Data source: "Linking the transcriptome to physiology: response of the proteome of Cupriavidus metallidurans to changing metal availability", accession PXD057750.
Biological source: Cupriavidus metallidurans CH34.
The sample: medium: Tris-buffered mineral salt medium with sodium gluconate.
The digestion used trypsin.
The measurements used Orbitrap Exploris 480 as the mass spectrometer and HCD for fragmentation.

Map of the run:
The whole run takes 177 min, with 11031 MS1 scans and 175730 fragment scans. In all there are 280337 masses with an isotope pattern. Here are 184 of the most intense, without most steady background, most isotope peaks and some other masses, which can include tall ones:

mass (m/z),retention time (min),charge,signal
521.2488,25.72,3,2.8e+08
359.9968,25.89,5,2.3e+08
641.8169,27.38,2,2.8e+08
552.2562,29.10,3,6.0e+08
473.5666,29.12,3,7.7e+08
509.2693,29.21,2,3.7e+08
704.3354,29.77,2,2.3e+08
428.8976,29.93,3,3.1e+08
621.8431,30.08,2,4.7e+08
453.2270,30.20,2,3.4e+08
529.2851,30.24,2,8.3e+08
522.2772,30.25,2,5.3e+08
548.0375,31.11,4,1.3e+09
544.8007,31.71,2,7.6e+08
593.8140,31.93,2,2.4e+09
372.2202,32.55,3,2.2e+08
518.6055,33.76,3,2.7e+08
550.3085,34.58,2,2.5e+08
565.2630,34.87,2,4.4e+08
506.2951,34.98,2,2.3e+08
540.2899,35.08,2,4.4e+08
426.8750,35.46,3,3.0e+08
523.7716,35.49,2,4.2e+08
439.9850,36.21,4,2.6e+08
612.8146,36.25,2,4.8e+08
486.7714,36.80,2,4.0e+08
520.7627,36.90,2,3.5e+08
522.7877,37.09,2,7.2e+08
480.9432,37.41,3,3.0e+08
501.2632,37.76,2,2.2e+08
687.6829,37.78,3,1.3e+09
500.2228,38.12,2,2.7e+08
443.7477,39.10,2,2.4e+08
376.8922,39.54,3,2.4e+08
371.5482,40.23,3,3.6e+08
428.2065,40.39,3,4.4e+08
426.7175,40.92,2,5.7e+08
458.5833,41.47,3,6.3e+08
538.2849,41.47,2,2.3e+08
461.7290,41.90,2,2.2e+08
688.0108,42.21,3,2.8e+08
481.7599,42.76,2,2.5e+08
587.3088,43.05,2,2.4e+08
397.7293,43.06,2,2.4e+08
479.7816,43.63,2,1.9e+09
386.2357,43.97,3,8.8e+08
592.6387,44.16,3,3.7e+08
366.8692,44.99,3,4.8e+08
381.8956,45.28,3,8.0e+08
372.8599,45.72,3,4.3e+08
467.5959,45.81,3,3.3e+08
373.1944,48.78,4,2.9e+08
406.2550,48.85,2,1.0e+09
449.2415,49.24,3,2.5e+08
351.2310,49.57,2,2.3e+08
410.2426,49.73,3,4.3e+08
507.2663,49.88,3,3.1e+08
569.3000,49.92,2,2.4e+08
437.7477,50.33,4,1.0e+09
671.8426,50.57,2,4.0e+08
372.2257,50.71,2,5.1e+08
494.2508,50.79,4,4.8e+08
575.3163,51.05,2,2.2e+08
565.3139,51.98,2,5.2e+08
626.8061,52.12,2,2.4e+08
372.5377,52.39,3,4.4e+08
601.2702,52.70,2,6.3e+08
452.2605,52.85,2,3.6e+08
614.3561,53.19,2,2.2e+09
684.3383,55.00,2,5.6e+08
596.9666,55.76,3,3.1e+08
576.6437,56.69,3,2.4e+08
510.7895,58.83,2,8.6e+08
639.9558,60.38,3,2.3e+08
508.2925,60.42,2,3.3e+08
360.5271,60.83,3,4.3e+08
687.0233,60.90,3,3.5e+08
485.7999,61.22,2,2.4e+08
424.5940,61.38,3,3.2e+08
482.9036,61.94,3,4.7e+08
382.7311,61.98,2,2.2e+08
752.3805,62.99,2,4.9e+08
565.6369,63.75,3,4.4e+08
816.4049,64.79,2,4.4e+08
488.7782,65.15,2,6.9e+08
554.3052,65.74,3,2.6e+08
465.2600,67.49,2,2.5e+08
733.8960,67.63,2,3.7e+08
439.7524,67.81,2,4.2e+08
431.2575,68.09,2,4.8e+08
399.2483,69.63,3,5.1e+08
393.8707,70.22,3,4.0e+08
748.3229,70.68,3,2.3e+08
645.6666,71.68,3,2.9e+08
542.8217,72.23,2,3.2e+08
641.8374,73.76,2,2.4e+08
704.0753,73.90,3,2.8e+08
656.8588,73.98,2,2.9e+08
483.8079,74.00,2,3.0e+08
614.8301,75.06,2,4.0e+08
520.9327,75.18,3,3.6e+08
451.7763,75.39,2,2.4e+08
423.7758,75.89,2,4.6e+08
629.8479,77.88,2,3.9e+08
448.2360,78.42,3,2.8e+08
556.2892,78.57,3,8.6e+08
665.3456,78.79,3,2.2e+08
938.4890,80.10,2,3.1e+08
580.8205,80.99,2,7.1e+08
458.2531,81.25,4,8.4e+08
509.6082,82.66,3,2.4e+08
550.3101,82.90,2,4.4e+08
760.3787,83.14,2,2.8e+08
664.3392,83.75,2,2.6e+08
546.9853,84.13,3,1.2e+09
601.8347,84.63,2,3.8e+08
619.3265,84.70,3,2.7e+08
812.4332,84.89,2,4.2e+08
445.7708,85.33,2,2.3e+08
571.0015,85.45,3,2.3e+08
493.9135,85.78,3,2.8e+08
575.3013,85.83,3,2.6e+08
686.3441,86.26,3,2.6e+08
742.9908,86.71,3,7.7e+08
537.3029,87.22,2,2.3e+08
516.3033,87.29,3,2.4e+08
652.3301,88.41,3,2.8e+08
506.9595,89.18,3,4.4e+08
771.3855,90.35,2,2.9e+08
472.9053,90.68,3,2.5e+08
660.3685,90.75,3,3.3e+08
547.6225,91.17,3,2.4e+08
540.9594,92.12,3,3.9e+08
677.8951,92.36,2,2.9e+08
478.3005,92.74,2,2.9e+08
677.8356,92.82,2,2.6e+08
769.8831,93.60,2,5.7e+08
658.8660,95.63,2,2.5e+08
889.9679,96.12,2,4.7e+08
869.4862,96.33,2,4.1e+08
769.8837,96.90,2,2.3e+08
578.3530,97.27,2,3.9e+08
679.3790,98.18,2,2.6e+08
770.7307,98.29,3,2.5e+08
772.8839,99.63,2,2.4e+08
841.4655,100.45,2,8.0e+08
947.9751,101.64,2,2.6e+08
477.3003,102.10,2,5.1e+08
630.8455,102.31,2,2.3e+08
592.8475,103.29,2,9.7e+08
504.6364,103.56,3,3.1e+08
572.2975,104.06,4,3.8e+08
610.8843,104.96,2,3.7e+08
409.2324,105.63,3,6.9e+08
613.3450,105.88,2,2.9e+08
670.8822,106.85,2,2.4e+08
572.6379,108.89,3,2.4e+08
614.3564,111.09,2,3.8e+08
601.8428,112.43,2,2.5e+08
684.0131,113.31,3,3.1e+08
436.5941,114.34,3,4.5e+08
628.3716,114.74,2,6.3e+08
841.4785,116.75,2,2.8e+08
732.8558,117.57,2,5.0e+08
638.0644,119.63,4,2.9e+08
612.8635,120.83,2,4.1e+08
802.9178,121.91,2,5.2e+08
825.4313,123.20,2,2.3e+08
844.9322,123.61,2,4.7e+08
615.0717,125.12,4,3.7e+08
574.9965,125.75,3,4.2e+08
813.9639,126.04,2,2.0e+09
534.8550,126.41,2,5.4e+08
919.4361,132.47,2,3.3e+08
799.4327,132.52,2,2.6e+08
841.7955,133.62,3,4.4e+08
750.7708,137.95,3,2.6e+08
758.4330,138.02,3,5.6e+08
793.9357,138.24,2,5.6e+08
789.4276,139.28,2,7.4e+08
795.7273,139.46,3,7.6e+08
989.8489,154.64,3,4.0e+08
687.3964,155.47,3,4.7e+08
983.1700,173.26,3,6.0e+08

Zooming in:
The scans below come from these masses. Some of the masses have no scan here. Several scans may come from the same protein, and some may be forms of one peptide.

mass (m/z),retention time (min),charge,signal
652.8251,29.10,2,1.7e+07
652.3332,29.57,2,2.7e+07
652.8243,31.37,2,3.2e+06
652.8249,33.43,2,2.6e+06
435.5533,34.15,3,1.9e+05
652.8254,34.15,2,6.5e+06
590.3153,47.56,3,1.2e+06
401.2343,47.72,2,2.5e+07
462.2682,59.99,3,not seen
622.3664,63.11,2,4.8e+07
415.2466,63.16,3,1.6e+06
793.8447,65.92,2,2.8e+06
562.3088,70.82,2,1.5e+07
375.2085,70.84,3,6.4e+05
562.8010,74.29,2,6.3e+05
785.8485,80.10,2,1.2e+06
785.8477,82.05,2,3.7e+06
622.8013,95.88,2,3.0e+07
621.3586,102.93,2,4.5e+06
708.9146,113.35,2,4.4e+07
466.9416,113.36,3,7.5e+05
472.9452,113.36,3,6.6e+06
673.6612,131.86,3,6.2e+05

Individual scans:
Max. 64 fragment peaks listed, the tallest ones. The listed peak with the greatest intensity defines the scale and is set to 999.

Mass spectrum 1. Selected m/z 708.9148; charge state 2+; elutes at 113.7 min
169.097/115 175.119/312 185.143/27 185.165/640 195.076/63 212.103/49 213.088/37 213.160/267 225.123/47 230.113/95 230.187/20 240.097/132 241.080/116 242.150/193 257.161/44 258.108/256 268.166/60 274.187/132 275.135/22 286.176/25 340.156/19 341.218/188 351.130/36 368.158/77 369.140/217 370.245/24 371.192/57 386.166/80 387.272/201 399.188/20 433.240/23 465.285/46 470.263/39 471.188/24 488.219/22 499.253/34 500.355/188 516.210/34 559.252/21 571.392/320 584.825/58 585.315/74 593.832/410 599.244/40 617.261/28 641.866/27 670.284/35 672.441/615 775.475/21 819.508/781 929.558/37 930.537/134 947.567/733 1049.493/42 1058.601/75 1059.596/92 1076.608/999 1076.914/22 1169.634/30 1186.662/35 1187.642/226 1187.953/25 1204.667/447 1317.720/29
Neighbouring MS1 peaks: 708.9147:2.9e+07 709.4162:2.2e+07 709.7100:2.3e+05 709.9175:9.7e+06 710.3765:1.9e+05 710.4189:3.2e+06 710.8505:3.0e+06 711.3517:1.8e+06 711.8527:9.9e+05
Call: VLQEQFTALLVR
Probability: 99%
Competing matches: n/a
Assigned peaks: y1 175.119; a2 185.165; b2 213.160; internal QE-CO 230.113; internal QE-H2O 240.097; internal LQ 242.150; y2-NH3 257.161; internal QE 258.108; internal TAL-H2O 268.166; y2 274.187; internal TAL 286.176; b3 341.218; internal QEQ-H2O 368.158; y3-NH3 370.245; internal LQE 371.192; internal QEQ 386.166; y3 387.272; y8-H2O++ 465.285; b4 470.263; internal LQEQ 499.253; y4 500.355; y5 571.392; y10-H2O++ 593.832; y6 672.441; y7 819.508; y8-H2O 929.558; y8-NH3 930.537; y8 947.567; y9-H2O 1058.601; y9-H2O iso1 1059.596; y9 1076.608; y10-H2O 1186.662; y10-NH3 1187.642; y10 1204.667

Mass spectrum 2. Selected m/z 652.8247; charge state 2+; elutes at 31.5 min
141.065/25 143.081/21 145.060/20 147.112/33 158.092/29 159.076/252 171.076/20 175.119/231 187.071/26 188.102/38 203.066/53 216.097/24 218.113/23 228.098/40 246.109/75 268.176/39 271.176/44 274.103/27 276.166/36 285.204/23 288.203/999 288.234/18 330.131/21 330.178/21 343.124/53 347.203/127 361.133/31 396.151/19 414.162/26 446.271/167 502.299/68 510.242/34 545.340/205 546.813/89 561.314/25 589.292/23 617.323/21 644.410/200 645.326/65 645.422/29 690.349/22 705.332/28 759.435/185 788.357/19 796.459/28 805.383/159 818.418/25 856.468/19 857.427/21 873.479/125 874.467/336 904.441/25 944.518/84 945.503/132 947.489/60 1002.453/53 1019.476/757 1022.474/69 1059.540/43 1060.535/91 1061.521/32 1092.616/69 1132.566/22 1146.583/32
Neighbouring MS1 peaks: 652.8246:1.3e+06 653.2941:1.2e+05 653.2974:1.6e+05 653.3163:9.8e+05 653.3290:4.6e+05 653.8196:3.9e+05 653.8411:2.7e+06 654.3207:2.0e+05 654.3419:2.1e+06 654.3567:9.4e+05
Call: TGSN(deam)ANDVVVATR
Probability: 85%
Competing matches: TGSNAN(deam)DVVVATR (15%)
The fragments leave the site open.
Assigned peaks (first sequence): b2-H2O 141.065; y1-NH3 158.092; b2 159.076; y1 175.119; a3 218.113; b3-H2O 228.098; b3 246.109; internal SN(deam)A 274.103; y2 276.166; y3-NH3 330.178; b4-H2O 343.124; y3 347.203; b4 361.133; b5-H2O 414.162; y4 446.271; y5 545.340; y6 644.410; y7 759.435; y8 873.479; y9 944.518; y10 1059.540; y11 1146.583

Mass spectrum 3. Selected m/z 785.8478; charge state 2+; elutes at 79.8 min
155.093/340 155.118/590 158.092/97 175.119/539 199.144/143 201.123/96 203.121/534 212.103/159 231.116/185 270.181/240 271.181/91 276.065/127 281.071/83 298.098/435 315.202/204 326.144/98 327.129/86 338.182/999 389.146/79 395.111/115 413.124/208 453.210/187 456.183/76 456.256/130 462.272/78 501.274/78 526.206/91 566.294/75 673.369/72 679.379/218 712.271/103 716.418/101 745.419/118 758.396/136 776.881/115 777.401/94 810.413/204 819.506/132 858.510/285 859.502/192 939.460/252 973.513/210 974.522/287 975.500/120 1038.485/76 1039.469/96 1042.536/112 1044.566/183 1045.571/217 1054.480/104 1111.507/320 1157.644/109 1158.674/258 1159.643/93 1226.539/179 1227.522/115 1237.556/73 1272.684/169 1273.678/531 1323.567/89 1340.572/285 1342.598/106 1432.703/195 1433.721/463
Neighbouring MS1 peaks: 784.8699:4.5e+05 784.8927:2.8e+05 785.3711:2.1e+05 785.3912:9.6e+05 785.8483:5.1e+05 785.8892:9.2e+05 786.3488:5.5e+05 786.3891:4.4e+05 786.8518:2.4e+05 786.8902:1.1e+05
Call: VMNN(deam)GDEMLIDYR
Probability: 90%
Competing matches: n/a
Assigned peaks: y1-NH3 158.092; y1 175.119; a2 203.121; b2 231.116; y2 338.182; y3 453.210; y4 566.294; y5 679.379; y6 810.413; y7 939.460; y8 1054.480; y9 1111.507; y10 1226.539; y11 1340.572

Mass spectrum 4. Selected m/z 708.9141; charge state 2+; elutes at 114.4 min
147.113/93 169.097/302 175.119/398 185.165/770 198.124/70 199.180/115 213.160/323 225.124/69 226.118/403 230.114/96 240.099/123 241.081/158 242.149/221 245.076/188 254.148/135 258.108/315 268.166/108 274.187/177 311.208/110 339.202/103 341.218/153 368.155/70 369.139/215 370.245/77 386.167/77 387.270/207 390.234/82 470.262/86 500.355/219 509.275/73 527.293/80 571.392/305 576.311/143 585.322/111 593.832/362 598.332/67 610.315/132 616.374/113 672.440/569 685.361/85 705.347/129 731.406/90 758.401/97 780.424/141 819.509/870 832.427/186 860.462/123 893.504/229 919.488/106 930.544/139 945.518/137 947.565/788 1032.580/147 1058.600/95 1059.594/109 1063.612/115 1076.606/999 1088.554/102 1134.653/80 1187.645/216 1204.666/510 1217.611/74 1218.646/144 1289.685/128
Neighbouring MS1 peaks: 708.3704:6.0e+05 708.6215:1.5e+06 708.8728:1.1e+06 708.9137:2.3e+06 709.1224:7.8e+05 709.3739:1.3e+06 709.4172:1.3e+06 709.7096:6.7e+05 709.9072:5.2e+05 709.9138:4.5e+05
The same precursor as scan 1. Recurring here: scan 1's y3, y4, y5, y6, y7, y8, y9 and y10.
Call: VLQEQFTALLVR
Probability: 99%
Competing matches: n/a
Assigned peaks: y1 175.119; a2 185.165; b2 213.160; internal QE-CO 230.114; internal QE-H2O 240.099; internal LQ 242.149; internal QE 258.108; y2 274.187; b3 341.218; internal QEQ-H2O 368.155; y3-NH3 370.245; internal QEQ 386.167; y3 387.270; b4 470.262; y4 500.355; y5 571.392; y10-H2O++ 593.832; y6 672.440; y7 819.509; y8-NH3 930.544; y8 947.565; y9-H2O 1058.600; y9 1076.606; y10-NH3 1187.645; y10 1204.666

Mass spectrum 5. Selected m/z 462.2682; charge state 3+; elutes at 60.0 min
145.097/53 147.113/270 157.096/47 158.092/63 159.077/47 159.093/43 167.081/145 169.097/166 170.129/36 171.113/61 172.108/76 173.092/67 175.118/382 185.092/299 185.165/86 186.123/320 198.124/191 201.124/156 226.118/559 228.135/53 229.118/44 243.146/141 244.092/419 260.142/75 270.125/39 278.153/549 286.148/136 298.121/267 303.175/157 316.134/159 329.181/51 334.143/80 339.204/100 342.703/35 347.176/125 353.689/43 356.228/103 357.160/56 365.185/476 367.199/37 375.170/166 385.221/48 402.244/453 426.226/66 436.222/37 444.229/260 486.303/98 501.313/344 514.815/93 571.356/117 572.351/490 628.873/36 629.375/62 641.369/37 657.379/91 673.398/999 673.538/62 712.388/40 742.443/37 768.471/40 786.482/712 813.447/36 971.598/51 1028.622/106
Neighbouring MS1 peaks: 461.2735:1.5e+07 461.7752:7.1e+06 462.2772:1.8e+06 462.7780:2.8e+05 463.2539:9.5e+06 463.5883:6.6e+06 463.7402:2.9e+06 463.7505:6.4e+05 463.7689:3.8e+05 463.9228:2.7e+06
Call: AGDLGK(cam)ITAVVQR
Probability: 90%
Competing matches: n/a
Assigned peaks: internal TA-CO 145.097; y1-NH3 158.092; internal LG 171.113; internal TA 173.092; y1 175.118; internal DL-CO 201.124; internal VQ 228.135; internal DL 229.118; internal GK(cam) 243.146; b3 244.092; y2-NH3 286.148; y2 303.175; internal LGK(cam) 356.228; y3-NH3 385.221; y3 402.244; y8++ 486.303; y4 501.313; y9++ 514.815; y10++ 571.356; y5 572.351; y11++ 628.873; y12++ 657.379; y6 673.398; b7 712.388; y7-H2O 768.471; y7 786.482; b8 813.447; y8 971.598; y9 1028.622

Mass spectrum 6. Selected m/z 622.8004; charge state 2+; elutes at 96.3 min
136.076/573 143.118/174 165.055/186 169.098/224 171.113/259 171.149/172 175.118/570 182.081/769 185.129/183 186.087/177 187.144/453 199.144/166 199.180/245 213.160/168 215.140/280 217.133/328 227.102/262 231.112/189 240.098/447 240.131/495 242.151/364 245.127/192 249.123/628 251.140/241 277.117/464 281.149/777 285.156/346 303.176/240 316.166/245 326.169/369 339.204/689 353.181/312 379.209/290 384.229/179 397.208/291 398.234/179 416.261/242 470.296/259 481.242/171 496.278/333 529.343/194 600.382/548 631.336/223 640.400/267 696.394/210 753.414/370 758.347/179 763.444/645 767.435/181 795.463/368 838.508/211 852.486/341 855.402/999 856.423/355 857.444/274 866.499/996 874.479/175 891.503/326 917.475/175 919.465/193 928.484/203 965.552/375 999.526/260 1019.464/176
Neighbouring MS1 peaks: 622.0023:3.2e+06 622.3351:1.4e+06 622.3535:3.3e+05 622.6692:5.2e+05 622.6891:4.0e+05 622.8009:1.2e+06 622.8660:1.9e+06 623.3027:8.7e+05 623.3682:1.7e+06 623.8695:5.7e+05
Call: EFLPYTDFGR
Probability: 98%
Competing matches: n/a
Assigned peaks: Imm-Y 136.076; y1 175.118; a2 249.123; b2 277.117; y3 379.209; y6 758.347; y7 855.402

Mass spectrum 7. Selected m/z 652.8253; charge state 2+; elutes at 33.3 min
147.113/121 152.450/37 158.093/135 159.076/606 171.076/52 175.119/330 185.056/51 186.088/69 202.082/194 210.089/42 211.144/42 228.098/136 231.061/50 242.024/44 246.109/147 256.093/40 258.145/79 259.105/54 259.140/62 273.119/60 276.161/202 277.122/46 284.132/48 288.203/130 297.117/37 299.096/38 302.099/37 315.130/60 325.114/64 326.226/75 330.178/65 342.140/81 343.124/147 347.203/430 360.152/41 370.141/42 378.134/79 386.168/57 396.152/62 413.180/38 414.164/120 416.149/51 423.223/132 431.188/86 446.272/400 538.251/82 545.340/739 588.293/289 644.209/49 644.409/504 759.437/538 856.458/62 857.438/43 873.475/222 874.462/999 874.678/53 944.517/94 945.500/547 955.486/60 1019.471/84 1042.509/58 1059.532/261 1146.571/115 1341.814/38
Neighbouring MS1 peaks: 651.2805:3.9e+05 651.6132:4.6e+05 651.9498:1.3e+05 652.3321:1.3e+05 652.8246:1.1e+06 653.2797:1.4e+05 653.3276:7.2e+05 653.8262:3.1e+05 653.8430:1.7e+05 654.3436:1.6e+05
The same precursor as scan 2, but 2 min later. A modification may sit on another residue here, which would move the fragments between the two sites. The peaks in common include scan 2's y1, y3, y4, y5, y6, y7, y10 and y11.
Call: TGSNAN(deam)DVVVATR
Probability: 99%
Competing matches: n/a
Assigned peaks: y1-NH3 158.093; b2 159.076; y1 175.119; internal NA 186.088; internal SN 202.082; b3-H2O 228.098; internal N(deam)D 231.061; b3 246.109; internal GSN 259.105; y2-NH3 259.140; internal SNA 273.119; internal AN(deam)D 302.099; y3-NH3 330.178; b4-H2O 342.140; b4-NH3 343.124; y3 347.203; b4 360.152; b5-H2O 413.180; b5-NH3 414.164; b5 431.188; y4 446.272; y5 545.340; b7-NH3 644.209; y6 644.409; y7 759.437; y8-H2O 856.458; y8-NH3 857.438; y8 874.462; y9 945.500; y10-NH3 1042.509; y10 1059.532; y11 1146.571

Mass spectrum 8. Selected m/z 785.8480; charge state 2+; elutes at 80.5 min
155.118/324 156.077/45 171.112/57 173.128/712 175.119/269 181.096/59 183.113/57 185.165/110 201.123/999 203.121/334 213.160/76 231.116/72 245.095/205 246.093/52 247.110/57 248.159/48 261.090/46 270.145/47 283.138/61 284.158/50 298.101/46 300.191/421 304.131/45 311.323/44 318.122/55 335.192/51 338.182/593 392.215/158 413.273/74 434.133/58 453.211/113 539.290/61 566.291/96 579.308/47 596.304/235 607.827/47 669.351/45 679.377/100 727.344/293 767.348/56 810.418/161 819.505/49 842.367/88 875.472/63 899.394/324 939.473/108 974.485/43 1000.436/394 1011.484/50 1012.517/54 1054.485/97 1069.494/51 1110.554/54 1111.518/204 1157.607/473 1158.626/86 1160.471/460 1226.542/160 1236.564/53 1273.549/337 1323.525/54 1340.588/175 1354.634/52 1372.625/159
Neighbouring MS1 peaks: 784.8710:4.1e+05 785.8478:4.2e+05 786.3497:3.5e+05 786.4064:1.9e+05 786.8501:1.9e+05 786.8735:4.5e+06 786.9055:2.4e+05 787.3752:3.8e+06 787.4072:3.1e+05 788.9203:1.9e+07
The same precursor as scan 3. Shared peaks include that scan's y4, y5, y6, y7, y8, y9, y10 and y11.
Call: VMNN(deam)GDEMLIDYR
Probability: 90%
Competing matches: n/a
Assigned peaks: y1 175.119; a2 203.121; b2 231.116; y2 338.182; y3 453.211; y4 566.291; y5 679.377; y6 810.418; y7 939.473; y8 1054.485; y9 1111.518; y10 1226.542; y11 1340.588

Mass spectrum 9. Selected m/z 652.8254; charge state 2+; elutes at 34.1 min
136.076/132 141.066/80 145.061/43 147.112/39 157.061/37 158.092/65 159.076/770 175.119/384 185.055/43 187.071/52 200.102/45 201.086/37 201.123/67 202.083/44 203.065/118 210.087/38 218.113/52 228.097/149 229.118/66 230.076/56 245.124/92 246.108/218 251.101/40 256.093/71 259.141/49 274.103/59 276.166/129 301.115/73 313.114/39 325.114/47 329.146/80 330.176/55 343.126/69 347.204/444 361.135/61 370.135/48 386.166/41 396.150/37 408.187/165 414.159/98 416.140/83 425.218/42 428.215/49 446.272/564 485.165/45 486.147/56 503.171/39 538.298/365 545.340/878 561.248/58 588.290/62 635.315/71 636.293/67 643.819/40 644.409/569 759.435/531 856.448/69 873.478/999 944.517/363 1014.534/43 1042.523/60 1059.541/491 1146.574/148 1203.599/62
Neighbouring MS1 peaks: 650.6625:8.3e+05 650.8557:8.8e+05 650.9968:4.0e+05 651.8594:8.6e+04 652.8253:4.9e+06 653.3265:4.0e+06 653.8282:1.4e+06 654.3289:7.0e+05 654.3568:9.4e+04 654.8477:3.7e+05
Same precursor as scan 7. A modification may sit on another residue here, which would move the fragments between the two sites. The peaks in common include that scan's y1, y3, y4, y5, y6, y7, y10 and y11.
Call: TGSN(deam)ANDVVVATR
Probability: 99%
Competing matches: n/a
Assigned peaks: b2-H2O 141.066; internal GS 145.061; y1-NH3 158.092; b2 159.076; y1 175.119; internal SN(deam)-H2O 185.055; internal N(deam)A 187.071; internal ND-CO 202.083; internal SN(deam) 203.065; a3 218.113; b3-H2O 228.097; internal ND 230.076; b3 246.108; internal SN(deam)A-H2O 256.093; y2-NH3 259.141; internal SN(deam)A 274.103; y2 276.166; internal N(deam)AN 301.115; internal NDV 329.146; y3-NH3 330.176; b4-H2O 343.126; y3 347.204; b4 361.135; b5-H2O 414.159; internal N(deam)AND 416.140; internal NDVV 428.215; y4 446.272; y5 545.340; prec-H2O++ 643.819; y6 644.409; y7 759.435; y8-NH3 856.448; y8 873.478; y9 944.517; y10-NH3 1042.523; y10 1059.541; y11 1146.574; y12 1203.599

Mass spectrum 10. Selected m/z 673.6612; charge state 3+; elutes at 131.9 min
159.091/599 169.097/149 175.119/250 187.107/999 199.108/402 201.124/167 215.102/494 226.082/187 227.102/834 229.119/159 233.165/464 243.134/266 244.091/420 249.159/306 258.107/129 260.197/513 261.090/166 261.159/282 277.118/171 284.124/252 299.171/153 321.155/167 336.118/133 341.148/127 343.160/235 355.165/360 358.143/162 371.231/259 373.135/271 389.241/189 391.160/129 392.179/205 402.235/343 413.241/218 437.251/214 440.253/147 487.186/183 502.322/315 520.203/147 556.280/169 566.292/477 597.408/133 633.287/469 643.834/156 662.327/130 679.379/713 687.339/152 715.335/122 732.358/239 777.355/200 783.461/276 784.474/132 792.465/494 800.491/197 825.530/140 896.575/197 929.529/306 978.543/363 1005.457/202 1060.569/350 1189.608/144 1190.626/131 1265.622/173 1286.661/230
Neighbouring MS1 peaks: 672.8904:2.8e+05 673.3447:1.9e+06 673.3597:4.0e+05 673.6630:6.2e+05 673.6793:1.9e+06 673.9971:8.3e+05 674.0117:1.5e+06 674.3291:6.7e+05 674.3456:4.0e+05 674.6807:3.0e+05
Call: IYDINM(ox)M(ox)GAWLIEVYR
Probability: 90%
Competing matches: n/a
Assigned peaks: Imm-W 159.091; y1 175.119; a2 249.159; y2-NH3 321.155; internal DIN 343.160; b3 392.179; y3 437.251; y4 566.292; y5 679.379; y6 792.465; y7 978.543
Probable co-eluting peptide: LFENEVPEMEQGLLEIK/3 at m/z 673.35, with y2 260.197; b2 261.159; y3 389.241; y4 502.322; b5 633.287; b6 732.358; y7 800.491; y8 929.529; y9 1060.569; y10 1189.608; y11 1286.661

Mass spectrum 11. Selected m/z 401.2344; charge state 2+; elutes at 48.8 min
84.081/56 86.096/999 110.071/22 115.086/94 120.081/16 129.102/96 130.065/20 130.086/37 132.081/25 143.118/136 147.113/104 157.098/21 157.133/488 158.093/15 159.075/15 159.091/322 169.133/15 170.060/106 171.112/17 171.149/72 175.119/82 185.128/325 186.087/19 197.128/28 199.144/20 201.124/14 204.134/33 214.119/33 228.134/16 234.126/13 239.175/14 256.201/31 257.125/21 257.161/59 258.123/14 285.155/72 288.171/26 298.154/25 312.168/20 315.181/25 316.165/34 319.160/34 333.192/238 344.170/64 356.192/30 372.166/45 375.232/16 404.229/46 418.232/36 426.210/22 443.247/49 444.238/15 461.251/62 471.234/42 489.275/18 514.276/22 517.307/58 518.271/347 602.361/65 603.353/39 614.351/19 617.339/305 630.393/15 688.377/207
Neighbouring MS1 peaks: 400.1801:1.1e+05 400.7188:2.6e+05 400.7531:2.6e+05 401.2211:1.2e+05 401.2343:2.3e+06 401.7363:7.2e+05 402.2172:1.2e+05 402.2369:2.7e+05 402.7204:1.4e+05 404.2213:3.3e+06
Call: LAVGGAWK
Probability: 99%
Competing matches: n/a
Assigned peaks: Imm-K-NH3 84.081; Imm-L/I 86.096; y1-H2O 129.102; y1-NH3 130.086; internal AV-CO 143.118; y1 147.113; internal VG 157.098; a2 157.133; Imm-W 159.091; internal AV 171.112; b2 185.128; internal GGA 186.087; internal VGG 214.119; internal AVG 228.134; a3 256.201; internal AW 258.123; internal AVGG 285.155; y2-H2O 315.181; y2-NH3 316.165; y2 333.192; internal GGAW 372.166; y3 404.229; y4 461.251; y5 518.271; y6 617.339; y7 688.377

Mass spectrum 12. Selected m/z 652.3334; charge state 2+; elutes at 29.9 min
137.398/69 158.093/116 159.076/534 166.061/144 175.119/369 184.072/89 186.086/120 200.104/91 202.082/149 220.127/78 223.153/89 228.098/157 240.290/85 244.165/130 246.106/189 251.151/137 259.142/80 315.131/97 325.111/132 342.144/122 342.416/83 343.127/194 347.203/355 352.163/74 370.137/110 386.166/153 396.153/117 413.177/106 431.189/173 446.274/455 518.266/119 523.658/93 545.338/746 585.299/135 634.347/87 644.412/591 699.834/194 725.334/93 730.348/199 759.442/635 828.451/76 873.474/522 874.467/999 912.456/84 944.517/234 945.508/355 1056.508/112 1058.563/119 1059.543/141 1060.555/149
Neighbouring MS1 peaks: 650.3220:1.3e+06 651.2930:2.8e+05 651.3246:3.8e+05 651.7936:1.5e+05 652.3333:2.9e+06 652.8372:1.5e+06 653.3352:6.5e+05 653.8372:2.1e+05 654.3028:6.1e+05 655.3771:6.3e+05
Against scan 2, the neutral mass is about 0.98 Da lighter. Recurring here: that scan's y1, y3, y4, y5, y6, y7, y8 and y9. Moved by the same mass: scan 2's y10 to 1058.563.
Call: TGSNANDVVVATR
Probability: 99%
Competing matches: n/a
Assigned peaks: y1-NH3 158.093; b2 159.076; y1 175.119; internal SN-H2O 184.072; internal NA 186.086; internal SN 202.082; b3-H2O 228.098; b3 246.106; y2-NH3 259.142; b4-H2O 342.144; b4-NH3 343.127; y3 347.203; b5-H2O 413.177; b5 431.189; y4 446.274; y5 545.338; y6 644.412; y7 759.442; y8 873.474; y9 944.517; y10 1058.563

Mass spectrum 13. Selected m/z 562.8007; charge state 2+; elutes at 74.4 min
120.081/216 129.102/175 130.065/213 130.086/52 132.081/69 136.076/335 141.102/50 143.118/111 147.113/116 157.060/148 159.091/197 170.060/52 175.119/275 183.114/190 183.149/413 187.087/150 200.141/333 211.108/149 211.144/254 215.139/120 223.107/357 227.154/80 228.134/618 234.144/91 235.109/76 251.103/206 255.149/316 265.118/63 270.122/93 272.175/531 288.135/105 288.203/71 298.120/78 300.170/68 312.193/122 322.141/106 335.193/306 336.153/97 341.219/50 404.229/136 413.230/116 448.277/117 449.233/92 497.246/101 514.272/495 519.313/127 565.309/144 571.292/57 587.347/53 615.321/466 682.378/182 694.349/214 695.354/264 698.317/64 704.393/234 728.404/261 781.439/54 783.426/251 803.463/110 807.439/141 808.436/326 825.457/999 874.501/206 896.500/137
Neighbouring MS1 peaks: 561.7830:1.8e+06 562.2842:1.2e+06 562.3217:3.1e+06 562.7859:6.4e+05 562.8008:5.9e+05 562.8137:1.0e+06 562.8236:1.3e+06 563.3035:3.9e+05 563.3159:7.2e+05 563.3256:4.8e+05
Call: SYAVSLSQ(deam)LR
Probability: 65%
Competing matches: other (35%)
Assigned peaks: Imm-Y 136.076; y1 175.119; a2 223.107; b2 251.103; y2 288.203; b3 322.141; y6 704.393; y7 803.463; y8 874.501

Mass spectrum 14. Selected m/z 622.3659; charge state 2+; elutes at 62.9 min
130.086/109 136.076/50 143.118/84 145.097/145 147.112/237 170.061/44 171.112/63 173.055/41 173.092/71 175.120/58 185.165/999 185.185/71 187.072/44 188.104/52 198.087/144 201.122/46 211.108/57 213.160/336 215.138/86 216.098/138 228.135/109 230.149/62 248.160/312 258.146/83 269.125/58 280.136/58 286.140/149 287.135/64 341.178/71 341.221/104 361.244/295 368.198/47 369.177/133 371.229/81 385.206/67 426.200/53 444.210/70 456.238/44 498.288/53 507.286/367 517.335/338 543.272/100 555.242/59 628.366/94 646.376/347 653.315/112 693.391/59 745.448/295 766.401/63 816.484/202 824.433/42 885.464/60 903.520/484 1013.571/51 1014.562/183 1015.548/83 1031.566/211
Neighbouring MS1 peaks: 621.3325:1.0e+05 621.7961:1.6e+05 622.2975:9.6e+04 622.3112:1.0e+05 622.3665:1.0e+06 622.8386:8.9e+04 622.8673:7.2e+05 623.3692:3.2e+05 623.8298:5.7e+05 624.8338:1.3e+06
Call: LVQSAVEGVITK
Probability: 99%
Competing matches: n/a
Assigned peaks: y1-NH3 130.086; internal AV-CO 143.118; y1 147.112; internal AV 171.112; a2 185.165; internal EG 187.072; internal QS-CO 188.104; internal QS-H2O 198.087; b2 213.160; internal IT 215.138; internal QS 216.098; internal VQ 228.135; y2-H2O 230.149; y2 248.160; internal SAV 258.146; internal QSA-H2O 269.125; internal VEG 286.140; internal QSA 287.135; b3 341.221; y3 361.244; internal GVIT 371.229; internal VEGV 385.206; y10-H2O++ 507.286; y5 517.335; y6-H2O 628.366; y6 646.376; y7 745.448; b8-H2O 766.401; y8 816.484; y9 903.520; y10-H2O 1013.571; y10-NH3 1014.562; y10 1031.566

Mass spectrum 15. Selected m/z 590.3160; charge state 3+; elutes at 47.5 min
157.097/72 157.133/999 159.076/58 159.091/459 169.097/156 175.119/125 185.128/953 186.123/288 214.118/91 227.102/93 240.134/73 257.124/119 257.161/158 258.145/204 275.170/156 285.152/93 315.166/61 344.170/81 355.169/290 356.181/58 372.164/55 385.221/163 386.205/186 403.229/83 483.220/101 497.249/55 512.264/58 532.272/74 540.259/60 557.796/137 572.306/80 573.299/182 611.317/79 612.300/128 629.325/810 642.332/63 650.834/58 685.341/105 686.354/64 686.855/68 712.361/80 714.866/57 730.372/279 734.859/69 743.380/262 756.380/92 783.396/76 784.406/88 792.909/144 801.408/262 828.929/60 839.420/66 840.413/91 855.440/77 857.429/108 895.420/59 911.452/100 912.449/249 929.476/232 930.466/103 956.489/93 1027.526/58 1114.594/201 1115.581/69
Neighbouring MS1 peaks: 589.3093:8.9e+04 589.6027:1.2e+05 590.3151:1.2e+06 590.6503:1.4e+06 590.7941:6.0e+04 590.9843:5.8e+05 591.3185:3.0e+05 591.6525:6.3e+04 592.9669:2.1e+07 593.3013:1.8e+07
Call: LAVGGAWK(cam)QATPEQQK
Probability: 90%
Competing matches: n/a
Assigned peaks: internal VG 157.097; a2 157.133; Imm-W 159.091; b2 185.128; internal VGG 214.118; internal PE 227.102; internal QQ 257.124; y2-H2O 257.161; y2-NH3 258.145; y2 275.170; y5++ 315.166; internal GGAW 372.164; y3-H2O 385.221; y3-NH3 386.205; y3 403.229; internal PEQQ 483.220; y4 532.272; y9++ 557.796; y5-H2O 611.317; y5-NH3 612.300; y5 629.325; y10++ 650.834; y11++ 686.354; y11++ iso1 686.855; y6-H2O 712.361; y12++ 714.866; y6 730.372; y13-NH3++ 734.859; y13++ 743.380; y7-H2O 783.396; y14++ 792.909; y7 801.408; y8-H2O 911.452; y8-NH3 912.449; y8 929.476; y9 1114.594

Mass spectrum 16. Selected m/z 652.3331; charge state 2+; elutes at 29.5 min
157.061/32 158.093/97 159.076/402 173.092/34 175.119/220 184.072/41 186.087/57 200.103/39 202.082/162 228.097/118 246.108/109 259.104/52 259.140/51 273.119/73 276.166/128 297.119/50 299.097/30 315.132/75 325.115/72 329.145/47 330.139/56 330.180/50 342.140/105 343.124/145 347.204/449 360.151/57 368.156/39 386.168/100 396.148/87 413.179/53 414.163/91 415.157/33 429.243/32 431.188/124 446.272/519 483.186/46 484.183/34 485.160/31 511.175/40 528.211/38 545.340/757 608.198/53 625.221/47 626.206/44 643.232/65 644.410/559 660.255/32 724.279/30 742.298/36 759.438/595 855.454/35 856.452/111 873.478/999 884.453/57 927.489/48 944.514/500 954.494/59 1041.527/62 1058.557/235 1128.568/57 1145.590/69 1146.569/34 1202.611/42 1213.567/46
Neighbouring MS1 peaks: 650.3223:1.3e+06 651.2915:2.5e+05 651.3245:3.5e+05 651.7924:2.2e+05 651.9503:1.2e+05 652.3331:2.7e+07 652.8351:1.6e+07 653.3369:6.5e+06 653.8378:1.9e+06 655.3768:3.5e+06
The same precursor as scan 12 and at about the same time. Recurring here: that scan's y3, y4, y5, y6, y7, y8, y9 and y10.
Call: TGSNANDVVVATR
Probability: 99%
Competing matches: n/a
Assigned peaks: y1-NH3 158.093; b2 159.076; internal AT 173.092; y1 175.119; internal SN-H2O 184.072; internal NA 186.087; internal SN 202.082; b3-H2O 228.097; b3 246.108; internal GSN 259.104; y2-NH3 259.140; internal SNA 273.119; y2 276.166; internal NDV 329.145; internal GSNA 330.139; y3-NH3 330.180; b4-H2O 342.140; b4-NH3 343.124; y3 347.204; b4 360.151; b5-H2O 413.179; b5-NH3 414.163; internal NAND 415.157; y4-NH3 429.243; b5 431.188; y4 446.272; y5 545.340; b7-NH3 643.232; y6 644.410; b7 660.255; b8-NH3 742.298; y7 759.438; y8-NH3 856.452; y8 873.478; y9-NH3 927.489; y9 944.514; y10-NH3 1041.527; y10 1058.557; y11-NH3 1128.568; y11 1145.590; y12 1202.611

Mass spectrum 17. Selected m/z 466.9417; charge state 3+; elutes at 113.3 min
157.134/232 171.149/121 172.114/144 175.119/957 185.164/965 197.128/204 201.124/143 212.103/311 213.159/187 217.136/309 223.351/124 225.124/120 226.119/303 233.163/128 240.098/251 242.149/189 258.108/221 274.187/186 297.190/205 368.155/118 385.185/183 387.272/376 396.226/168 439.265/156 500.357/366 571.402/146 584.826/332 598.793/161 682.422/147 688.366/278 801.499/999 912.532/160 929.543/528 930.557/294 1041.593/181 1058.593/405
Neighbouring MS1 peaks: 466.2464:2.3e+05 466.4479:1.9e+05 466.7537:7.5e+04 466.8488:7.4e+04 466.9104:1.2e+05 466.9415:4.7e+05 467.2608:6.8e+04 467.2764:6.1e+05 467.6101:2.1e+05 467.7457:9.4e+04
Relative to scan 4, the neutral mass is about 18.01 Da lighter. Recurring here: scan 4's b2, y1, y2, y3, y4 and y5. Shifted by that mass: that scan's y7 to 801.499, y8 to 929.543, y9 to 1058.593.
Call: VLQEQFT(-h2o)ALLVR
Probability: 85%
Competing matches: other (15%)
Assigned peaks: y1 175.119; a2 185.164; b2 213.159; internal QE-H2O 240.098; internal LQ 242.149; internal QE 258.108; y2 274.187; y3 387.272; y10+++ 396.226; y4 500.357; y5 571.402; y10-H2O++ 584.826; y7 801.499; y8-NH3 912.532; y8 929.543; y9 1058.593

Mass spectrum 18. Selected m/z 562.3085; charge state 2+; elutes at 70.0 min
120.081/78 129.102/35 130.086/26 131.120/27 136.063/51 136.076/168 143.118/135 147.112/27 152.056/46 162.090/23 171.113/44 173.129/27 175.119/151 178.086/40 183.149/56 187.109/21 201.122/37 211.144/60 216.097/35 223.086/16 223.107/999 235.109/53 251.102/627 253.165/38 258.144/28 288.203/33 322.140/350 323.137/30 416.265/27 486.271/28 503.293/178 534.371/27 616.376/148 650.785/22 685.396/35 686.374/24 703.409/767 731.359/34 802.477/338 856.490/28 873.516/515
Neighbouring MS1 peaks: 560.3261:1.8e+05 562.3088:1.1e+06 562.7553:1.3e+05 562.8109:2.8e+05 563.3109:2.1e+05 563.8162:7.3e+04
Call: SYAVSLSQLR
Probability: 99%
Competing matches: n/a
Assigned peaks: Imm-Y 136.076; internal AV-CO 143.118; internal AV 171.113; internal SL-CO 173.129; y1 175.119; internal VS 187.109; internal SL 201.122; internal SQ 216.097; a2 223.107; internal YA 235.109; b2 251.102; internal AVS 258.144; y2 288.203; b3 322.140; y3 416.265; y4-NH3 486.271; y4 503.293; y5 616.376; y6-H2O 685.396; y6 703.409; y7 802.477; y8-NH3 856.490; y8 873.516

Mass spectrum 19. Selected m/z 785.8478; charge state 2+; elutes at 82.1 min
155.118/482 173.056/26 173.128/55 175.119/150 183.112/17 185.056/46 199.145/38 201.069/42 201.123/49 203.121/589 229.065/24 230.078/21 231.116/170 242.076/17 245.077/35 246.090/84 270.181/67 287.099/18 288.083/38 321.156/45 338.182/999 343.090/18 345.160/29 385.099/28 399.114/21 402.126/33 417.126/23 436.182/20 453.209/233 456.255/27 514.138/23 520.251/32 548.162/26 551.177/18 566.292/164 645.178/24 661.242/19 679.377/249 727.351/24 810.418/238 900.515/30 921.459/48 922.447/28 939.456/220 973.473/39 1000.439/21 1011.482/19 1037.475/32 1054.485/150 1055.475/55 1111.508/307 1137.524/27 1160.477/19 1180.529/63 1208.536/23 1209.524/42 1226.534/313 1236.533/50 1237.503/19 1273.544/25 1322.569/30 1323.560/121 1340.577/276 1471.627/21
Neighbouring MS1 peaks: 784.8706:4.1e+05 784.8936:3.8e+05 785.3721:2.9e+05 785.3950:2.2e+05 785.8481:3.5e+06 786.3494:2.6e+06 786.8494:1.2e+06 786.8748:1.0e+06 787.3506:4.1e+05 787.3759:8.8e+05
The same precursor as scan 3, but 2 min later. Shared peaks include scan 3's y4, y5, y6, y7, y8, y9, y10 and y11.
Call: VMNN(deam)GDEMLIDYR
Probability: 99%
Competing matches: n/a
Assigned peaks: internal N(deam)G 173.056; y1 175.119; a2 203.121; internal NN(deam) 230.078; b2 231.116; internal DE 245.077; internal MN 246.090; internal NN(deam)G 287.099; internal N(deam)GD 288.083; y2-NH3 321.156; y2 338.182; b3 345.160; internal NN(deam)GD 402.126; internal N(deam)GDE 417.126; y3-NH3 436.182; y3 453.209; y4 566.292; y5 679.377; y6 810.418; y7 939.456; y8 1054.485; y9 1111.508; y10 1226.534; y11-H2O 1322.569; y11-NH3 1323.560; y11 1340.577; y12 1471.627

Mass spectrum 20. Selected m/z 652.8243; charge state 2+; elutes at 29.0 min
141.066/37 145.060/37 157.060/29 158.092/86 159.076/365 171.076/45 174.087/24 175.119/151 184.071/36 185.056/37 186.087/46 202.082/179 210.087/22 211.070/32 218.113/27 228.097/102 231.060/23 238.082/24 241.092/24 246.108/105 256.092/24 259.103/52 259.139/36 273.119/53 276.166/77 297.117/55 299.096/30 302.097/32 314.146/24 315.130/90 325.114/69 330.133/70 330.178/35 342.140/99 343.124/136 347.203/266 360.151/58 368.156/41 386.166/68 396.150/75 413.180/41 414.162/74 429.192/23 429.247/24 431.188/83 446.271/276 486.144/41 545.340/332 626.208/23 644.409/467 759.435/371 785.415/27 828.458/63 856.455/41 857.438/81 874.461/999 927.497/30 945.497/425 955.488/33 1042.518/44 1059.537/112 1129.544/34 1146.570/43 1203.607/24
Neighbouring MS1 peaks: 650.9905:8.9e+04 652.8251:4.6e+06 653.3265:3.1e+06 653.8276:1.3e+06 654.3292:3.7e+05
Same precursor as scan 2, but 2 min earlier. A modification may sit on another residue here, which would move the fragments between the two sites. Recurring here: scan 2's y2, y3, y4, y5, y6, y7, y10 and y11.
Call: TGSNAN(deam)DVVVATR
Probability: 99%
Competing matches: n/a
Assigned peaks: b2-H2O 141.066; internal GS 145.060; y1-NH3 158.092; b2 159.076; internal SN-CO 174.087; y1 175.119; internal SN-H2O 184.071; internal NA 186.087; internal SN 202.082; a3 218.113; b3-H2O 228.097; internal N(deam)D 231.060; internal GSN-H2O 241.092; b3 246.108; internal GSN 259.103; y2-NH3 259.139; internal SNA 273.119; y2 276.166; internal AN(deam)D 302.097; y3-NH3 330.178; b4-H2O 342.140; b4-NH3 343.124; y3 347.203; b4 360.151; b5-H2O 413.180; b5-NH3 414.162; y4-NH3 429.247; b5 431.188; y4 446.271; y5 545.340; y6 644.409; y7 759.435; y8-H2O 856.455; y8-NH3 857.438; y8 874.461; y9 945.497; y10-NH3 1042.518; y10 1059.537; y11-NH3 1129.544; y11 1146.570

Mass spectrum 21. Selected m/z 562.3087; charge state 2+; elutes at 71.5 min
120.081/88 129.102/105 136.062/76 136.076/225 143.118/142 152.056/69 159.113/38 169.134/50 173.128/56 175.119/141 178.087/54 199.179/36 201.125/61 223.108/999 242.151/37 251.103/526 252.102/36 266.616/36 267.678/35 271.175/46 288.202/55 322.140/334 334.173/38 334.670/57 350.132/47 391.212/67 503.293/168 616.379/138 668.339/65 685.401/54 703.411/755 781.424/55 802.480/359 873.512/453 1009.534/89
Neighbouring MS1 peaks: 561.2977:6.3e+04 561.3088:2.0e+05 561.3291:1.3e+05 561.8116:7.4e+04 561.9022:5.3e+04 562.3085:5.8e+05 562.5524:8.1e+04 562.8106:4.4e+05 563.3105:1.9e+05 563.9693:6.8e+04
The same precursor as scan 18, but 2 min later. Recurring here: that scan's b3, y1, y2, y4, y5, y6, y7 and y8.
Call: SYAVSLSQLR
Probability: 99%
Competing matches: n/a
Assigned peaks: Imm-Y 136.076; internal SL-CO 173.128; y1 175.119; internal SL 201.125; a2 223.108; internal QL 242.151; b2 251.103; y2-NH3 271.175; y2 288.202; b3 322.140; y4 503.293; y5 616.379; y6-H2O 685.401; y6 703.411; y7 802.480; y8 873.512

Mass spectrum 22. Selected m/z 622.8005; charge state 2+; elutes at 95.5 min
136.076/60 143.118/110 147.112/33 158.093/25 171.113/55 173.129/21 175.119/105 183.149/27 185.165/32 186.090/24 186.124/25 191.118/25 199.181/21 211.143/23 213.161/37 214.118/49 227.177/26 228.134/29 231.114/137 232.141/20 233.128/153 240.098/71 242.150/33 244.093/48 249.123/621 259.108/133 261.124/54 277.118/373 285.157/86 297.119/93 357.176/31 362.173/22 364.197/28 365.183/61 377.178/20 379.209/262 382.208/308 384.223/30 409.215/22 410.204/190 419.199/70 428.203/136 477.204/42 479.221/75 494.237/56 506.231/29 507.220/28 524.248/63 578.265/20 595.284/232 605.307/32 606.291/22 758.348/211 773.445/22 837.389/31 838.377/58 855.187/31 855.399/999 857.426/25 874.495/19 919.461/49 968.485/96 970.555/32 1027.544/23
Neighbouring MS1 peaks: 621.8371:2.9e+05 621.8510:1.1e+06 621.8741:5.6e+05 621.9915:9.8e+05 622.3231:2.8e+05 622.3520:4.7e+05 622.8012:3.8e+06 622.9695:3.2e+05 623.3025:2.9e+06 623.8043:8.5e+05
Same precursor as scan 6. Recurring here: scan 6's b2, y1, y3, y6 and y7.
Call: EFLPYTDFGR
Probability: 99%
Competing matches: n/a
Assigned peaks: Imm-Y 136.076; y1-NH3 158.093; y1 175.119; internal LP-CO 183.149; internal LP 211.143; y2 232.141; internal PY-CO 233.128; a2 249.123; b2-H2O 259.108; internal PY 261.124; b2 277.118; internal PYT 362.173; y3 379.209; y7-H2O++ 419.199; y7++ 428.203; y4 494.237; y5 595.284; y6 758.348; y7-H2O 837.389; y7-NH3 838.377; y7 855.399; y8 968.485

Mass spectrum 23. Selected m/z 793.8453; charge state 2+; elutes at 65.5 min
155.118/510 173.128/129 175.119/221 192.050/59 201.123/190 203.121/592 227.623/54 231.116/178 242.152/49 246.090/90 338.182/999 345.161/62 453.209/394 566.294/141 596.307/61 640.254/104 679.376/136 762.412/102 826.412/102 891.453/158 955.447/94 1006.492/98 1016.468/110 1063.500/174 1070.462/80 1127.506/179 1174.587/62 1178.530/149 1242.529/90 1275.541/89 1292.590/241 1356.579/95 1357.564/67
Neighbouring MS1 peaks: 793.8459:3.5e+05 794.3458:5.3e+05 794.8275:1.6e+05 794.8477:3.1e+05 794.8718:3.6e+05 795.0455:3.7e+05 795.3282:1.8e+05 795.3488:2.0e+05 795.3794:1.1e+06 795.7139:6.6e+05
Against scan 8, this peptide measures about 15.99 Da heavier. The peaks in common include scan 8's b2, y1, y2, y3, y4 and y5. Moved by the same mass: that scan's y6 to 826.412, y7 to 955.447, y9 to 1127.506, y10 to 1242.529, y11 to 1356.579.
Call: VMNN(deam)GDEM(ox)LIDYR
Probability: 90%
Competing matches: n/a
Assigned peaks: y1 175.119; a2 203.121; b2 231.116; internal MN 246.090; y2 338.182; b3 345.161; y3 453.209; y4 566.294; y5 679.376; y6-CH4SO 762.412; y6 826.412; y7-CH4SO 891.453; y7 955.447; y9-CH4SO 1063.500; y9 1127.506; y10-CH4SO 1178.530; y10 1242.529; y11 1356.579

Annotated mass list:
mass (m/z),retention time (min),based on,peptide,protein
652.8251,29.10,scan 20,TGSNAN(deam)DVVVATR,ttg2
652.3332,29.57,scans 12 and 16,TGSNANDVVVATR,ttg2
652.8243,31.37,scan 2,TGSN(deam)ANDVVVATR (site uncertain),ttg2
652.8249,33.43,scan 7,TGSNAN(deam)DVVVATR,ttg2
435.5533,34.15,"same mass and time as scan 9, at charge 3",TGSN(deam)ANDVVVATR,ttg2
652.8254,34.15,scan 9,TGSN(deam)ANDVVVATR,ttg2
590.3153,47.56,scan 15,LAVGGAWK(cam)QATPEQQK,ttg2
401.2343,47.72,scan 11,LAVGGAWK,ttg2
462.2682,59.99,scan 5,AGDLGK(cam)ITAVVQR,ttg2
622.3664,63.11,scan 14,LVQSAVEGVITK,ttg2
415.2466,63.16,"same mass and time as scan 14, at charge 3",LVQSAVEGVITK,ttg2
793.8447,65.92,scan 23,VMNN(deam)GDEM(ox)LIDYR,ttg2
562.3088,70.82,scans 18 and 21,SYAVSLSQLR,ttg2
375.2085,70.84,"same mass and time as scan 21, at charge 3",SYAVSLSQLR,ttg2
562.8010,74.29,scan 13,SYAVSLSQ(deam)LR (uncertain),"ttg2, if the peptide is right"
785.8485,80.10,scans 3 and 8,VMNN(deam)GDEMLIDYR,ttg2
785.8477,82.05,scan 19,VMNN(deam)GDEMLIDYR,ttg2
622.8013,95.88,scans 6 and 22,EFLPYTDFGR,ttg2
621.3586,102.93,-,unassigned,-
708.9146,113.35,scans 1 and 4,VLQEQFTALLVR,ttg2
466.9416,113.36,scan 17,VLQEQFT(-h2o)ALLVR,ttg2
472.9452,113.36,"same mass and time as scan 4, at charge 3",VLQEQFTALLVR,ttg2
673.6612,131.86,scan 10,IYDINM(ox)M(ox)GAWLIEVYR,ttg2

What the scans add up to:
- Scans 1, 2, 3, 4, 5, 6, 7, 8, 9, 10, 11, 12, 14, 15, 16, 17, 18, 19, 20, 21, 22 and 23: 10 peptides of Toluene tolerance family protein (ttg2, Q1LFP2). These scans cover residues 37-48, 57-79, 83-120, 133-158 and 168-183 of its 209 residues. Scan 13 may belong here too.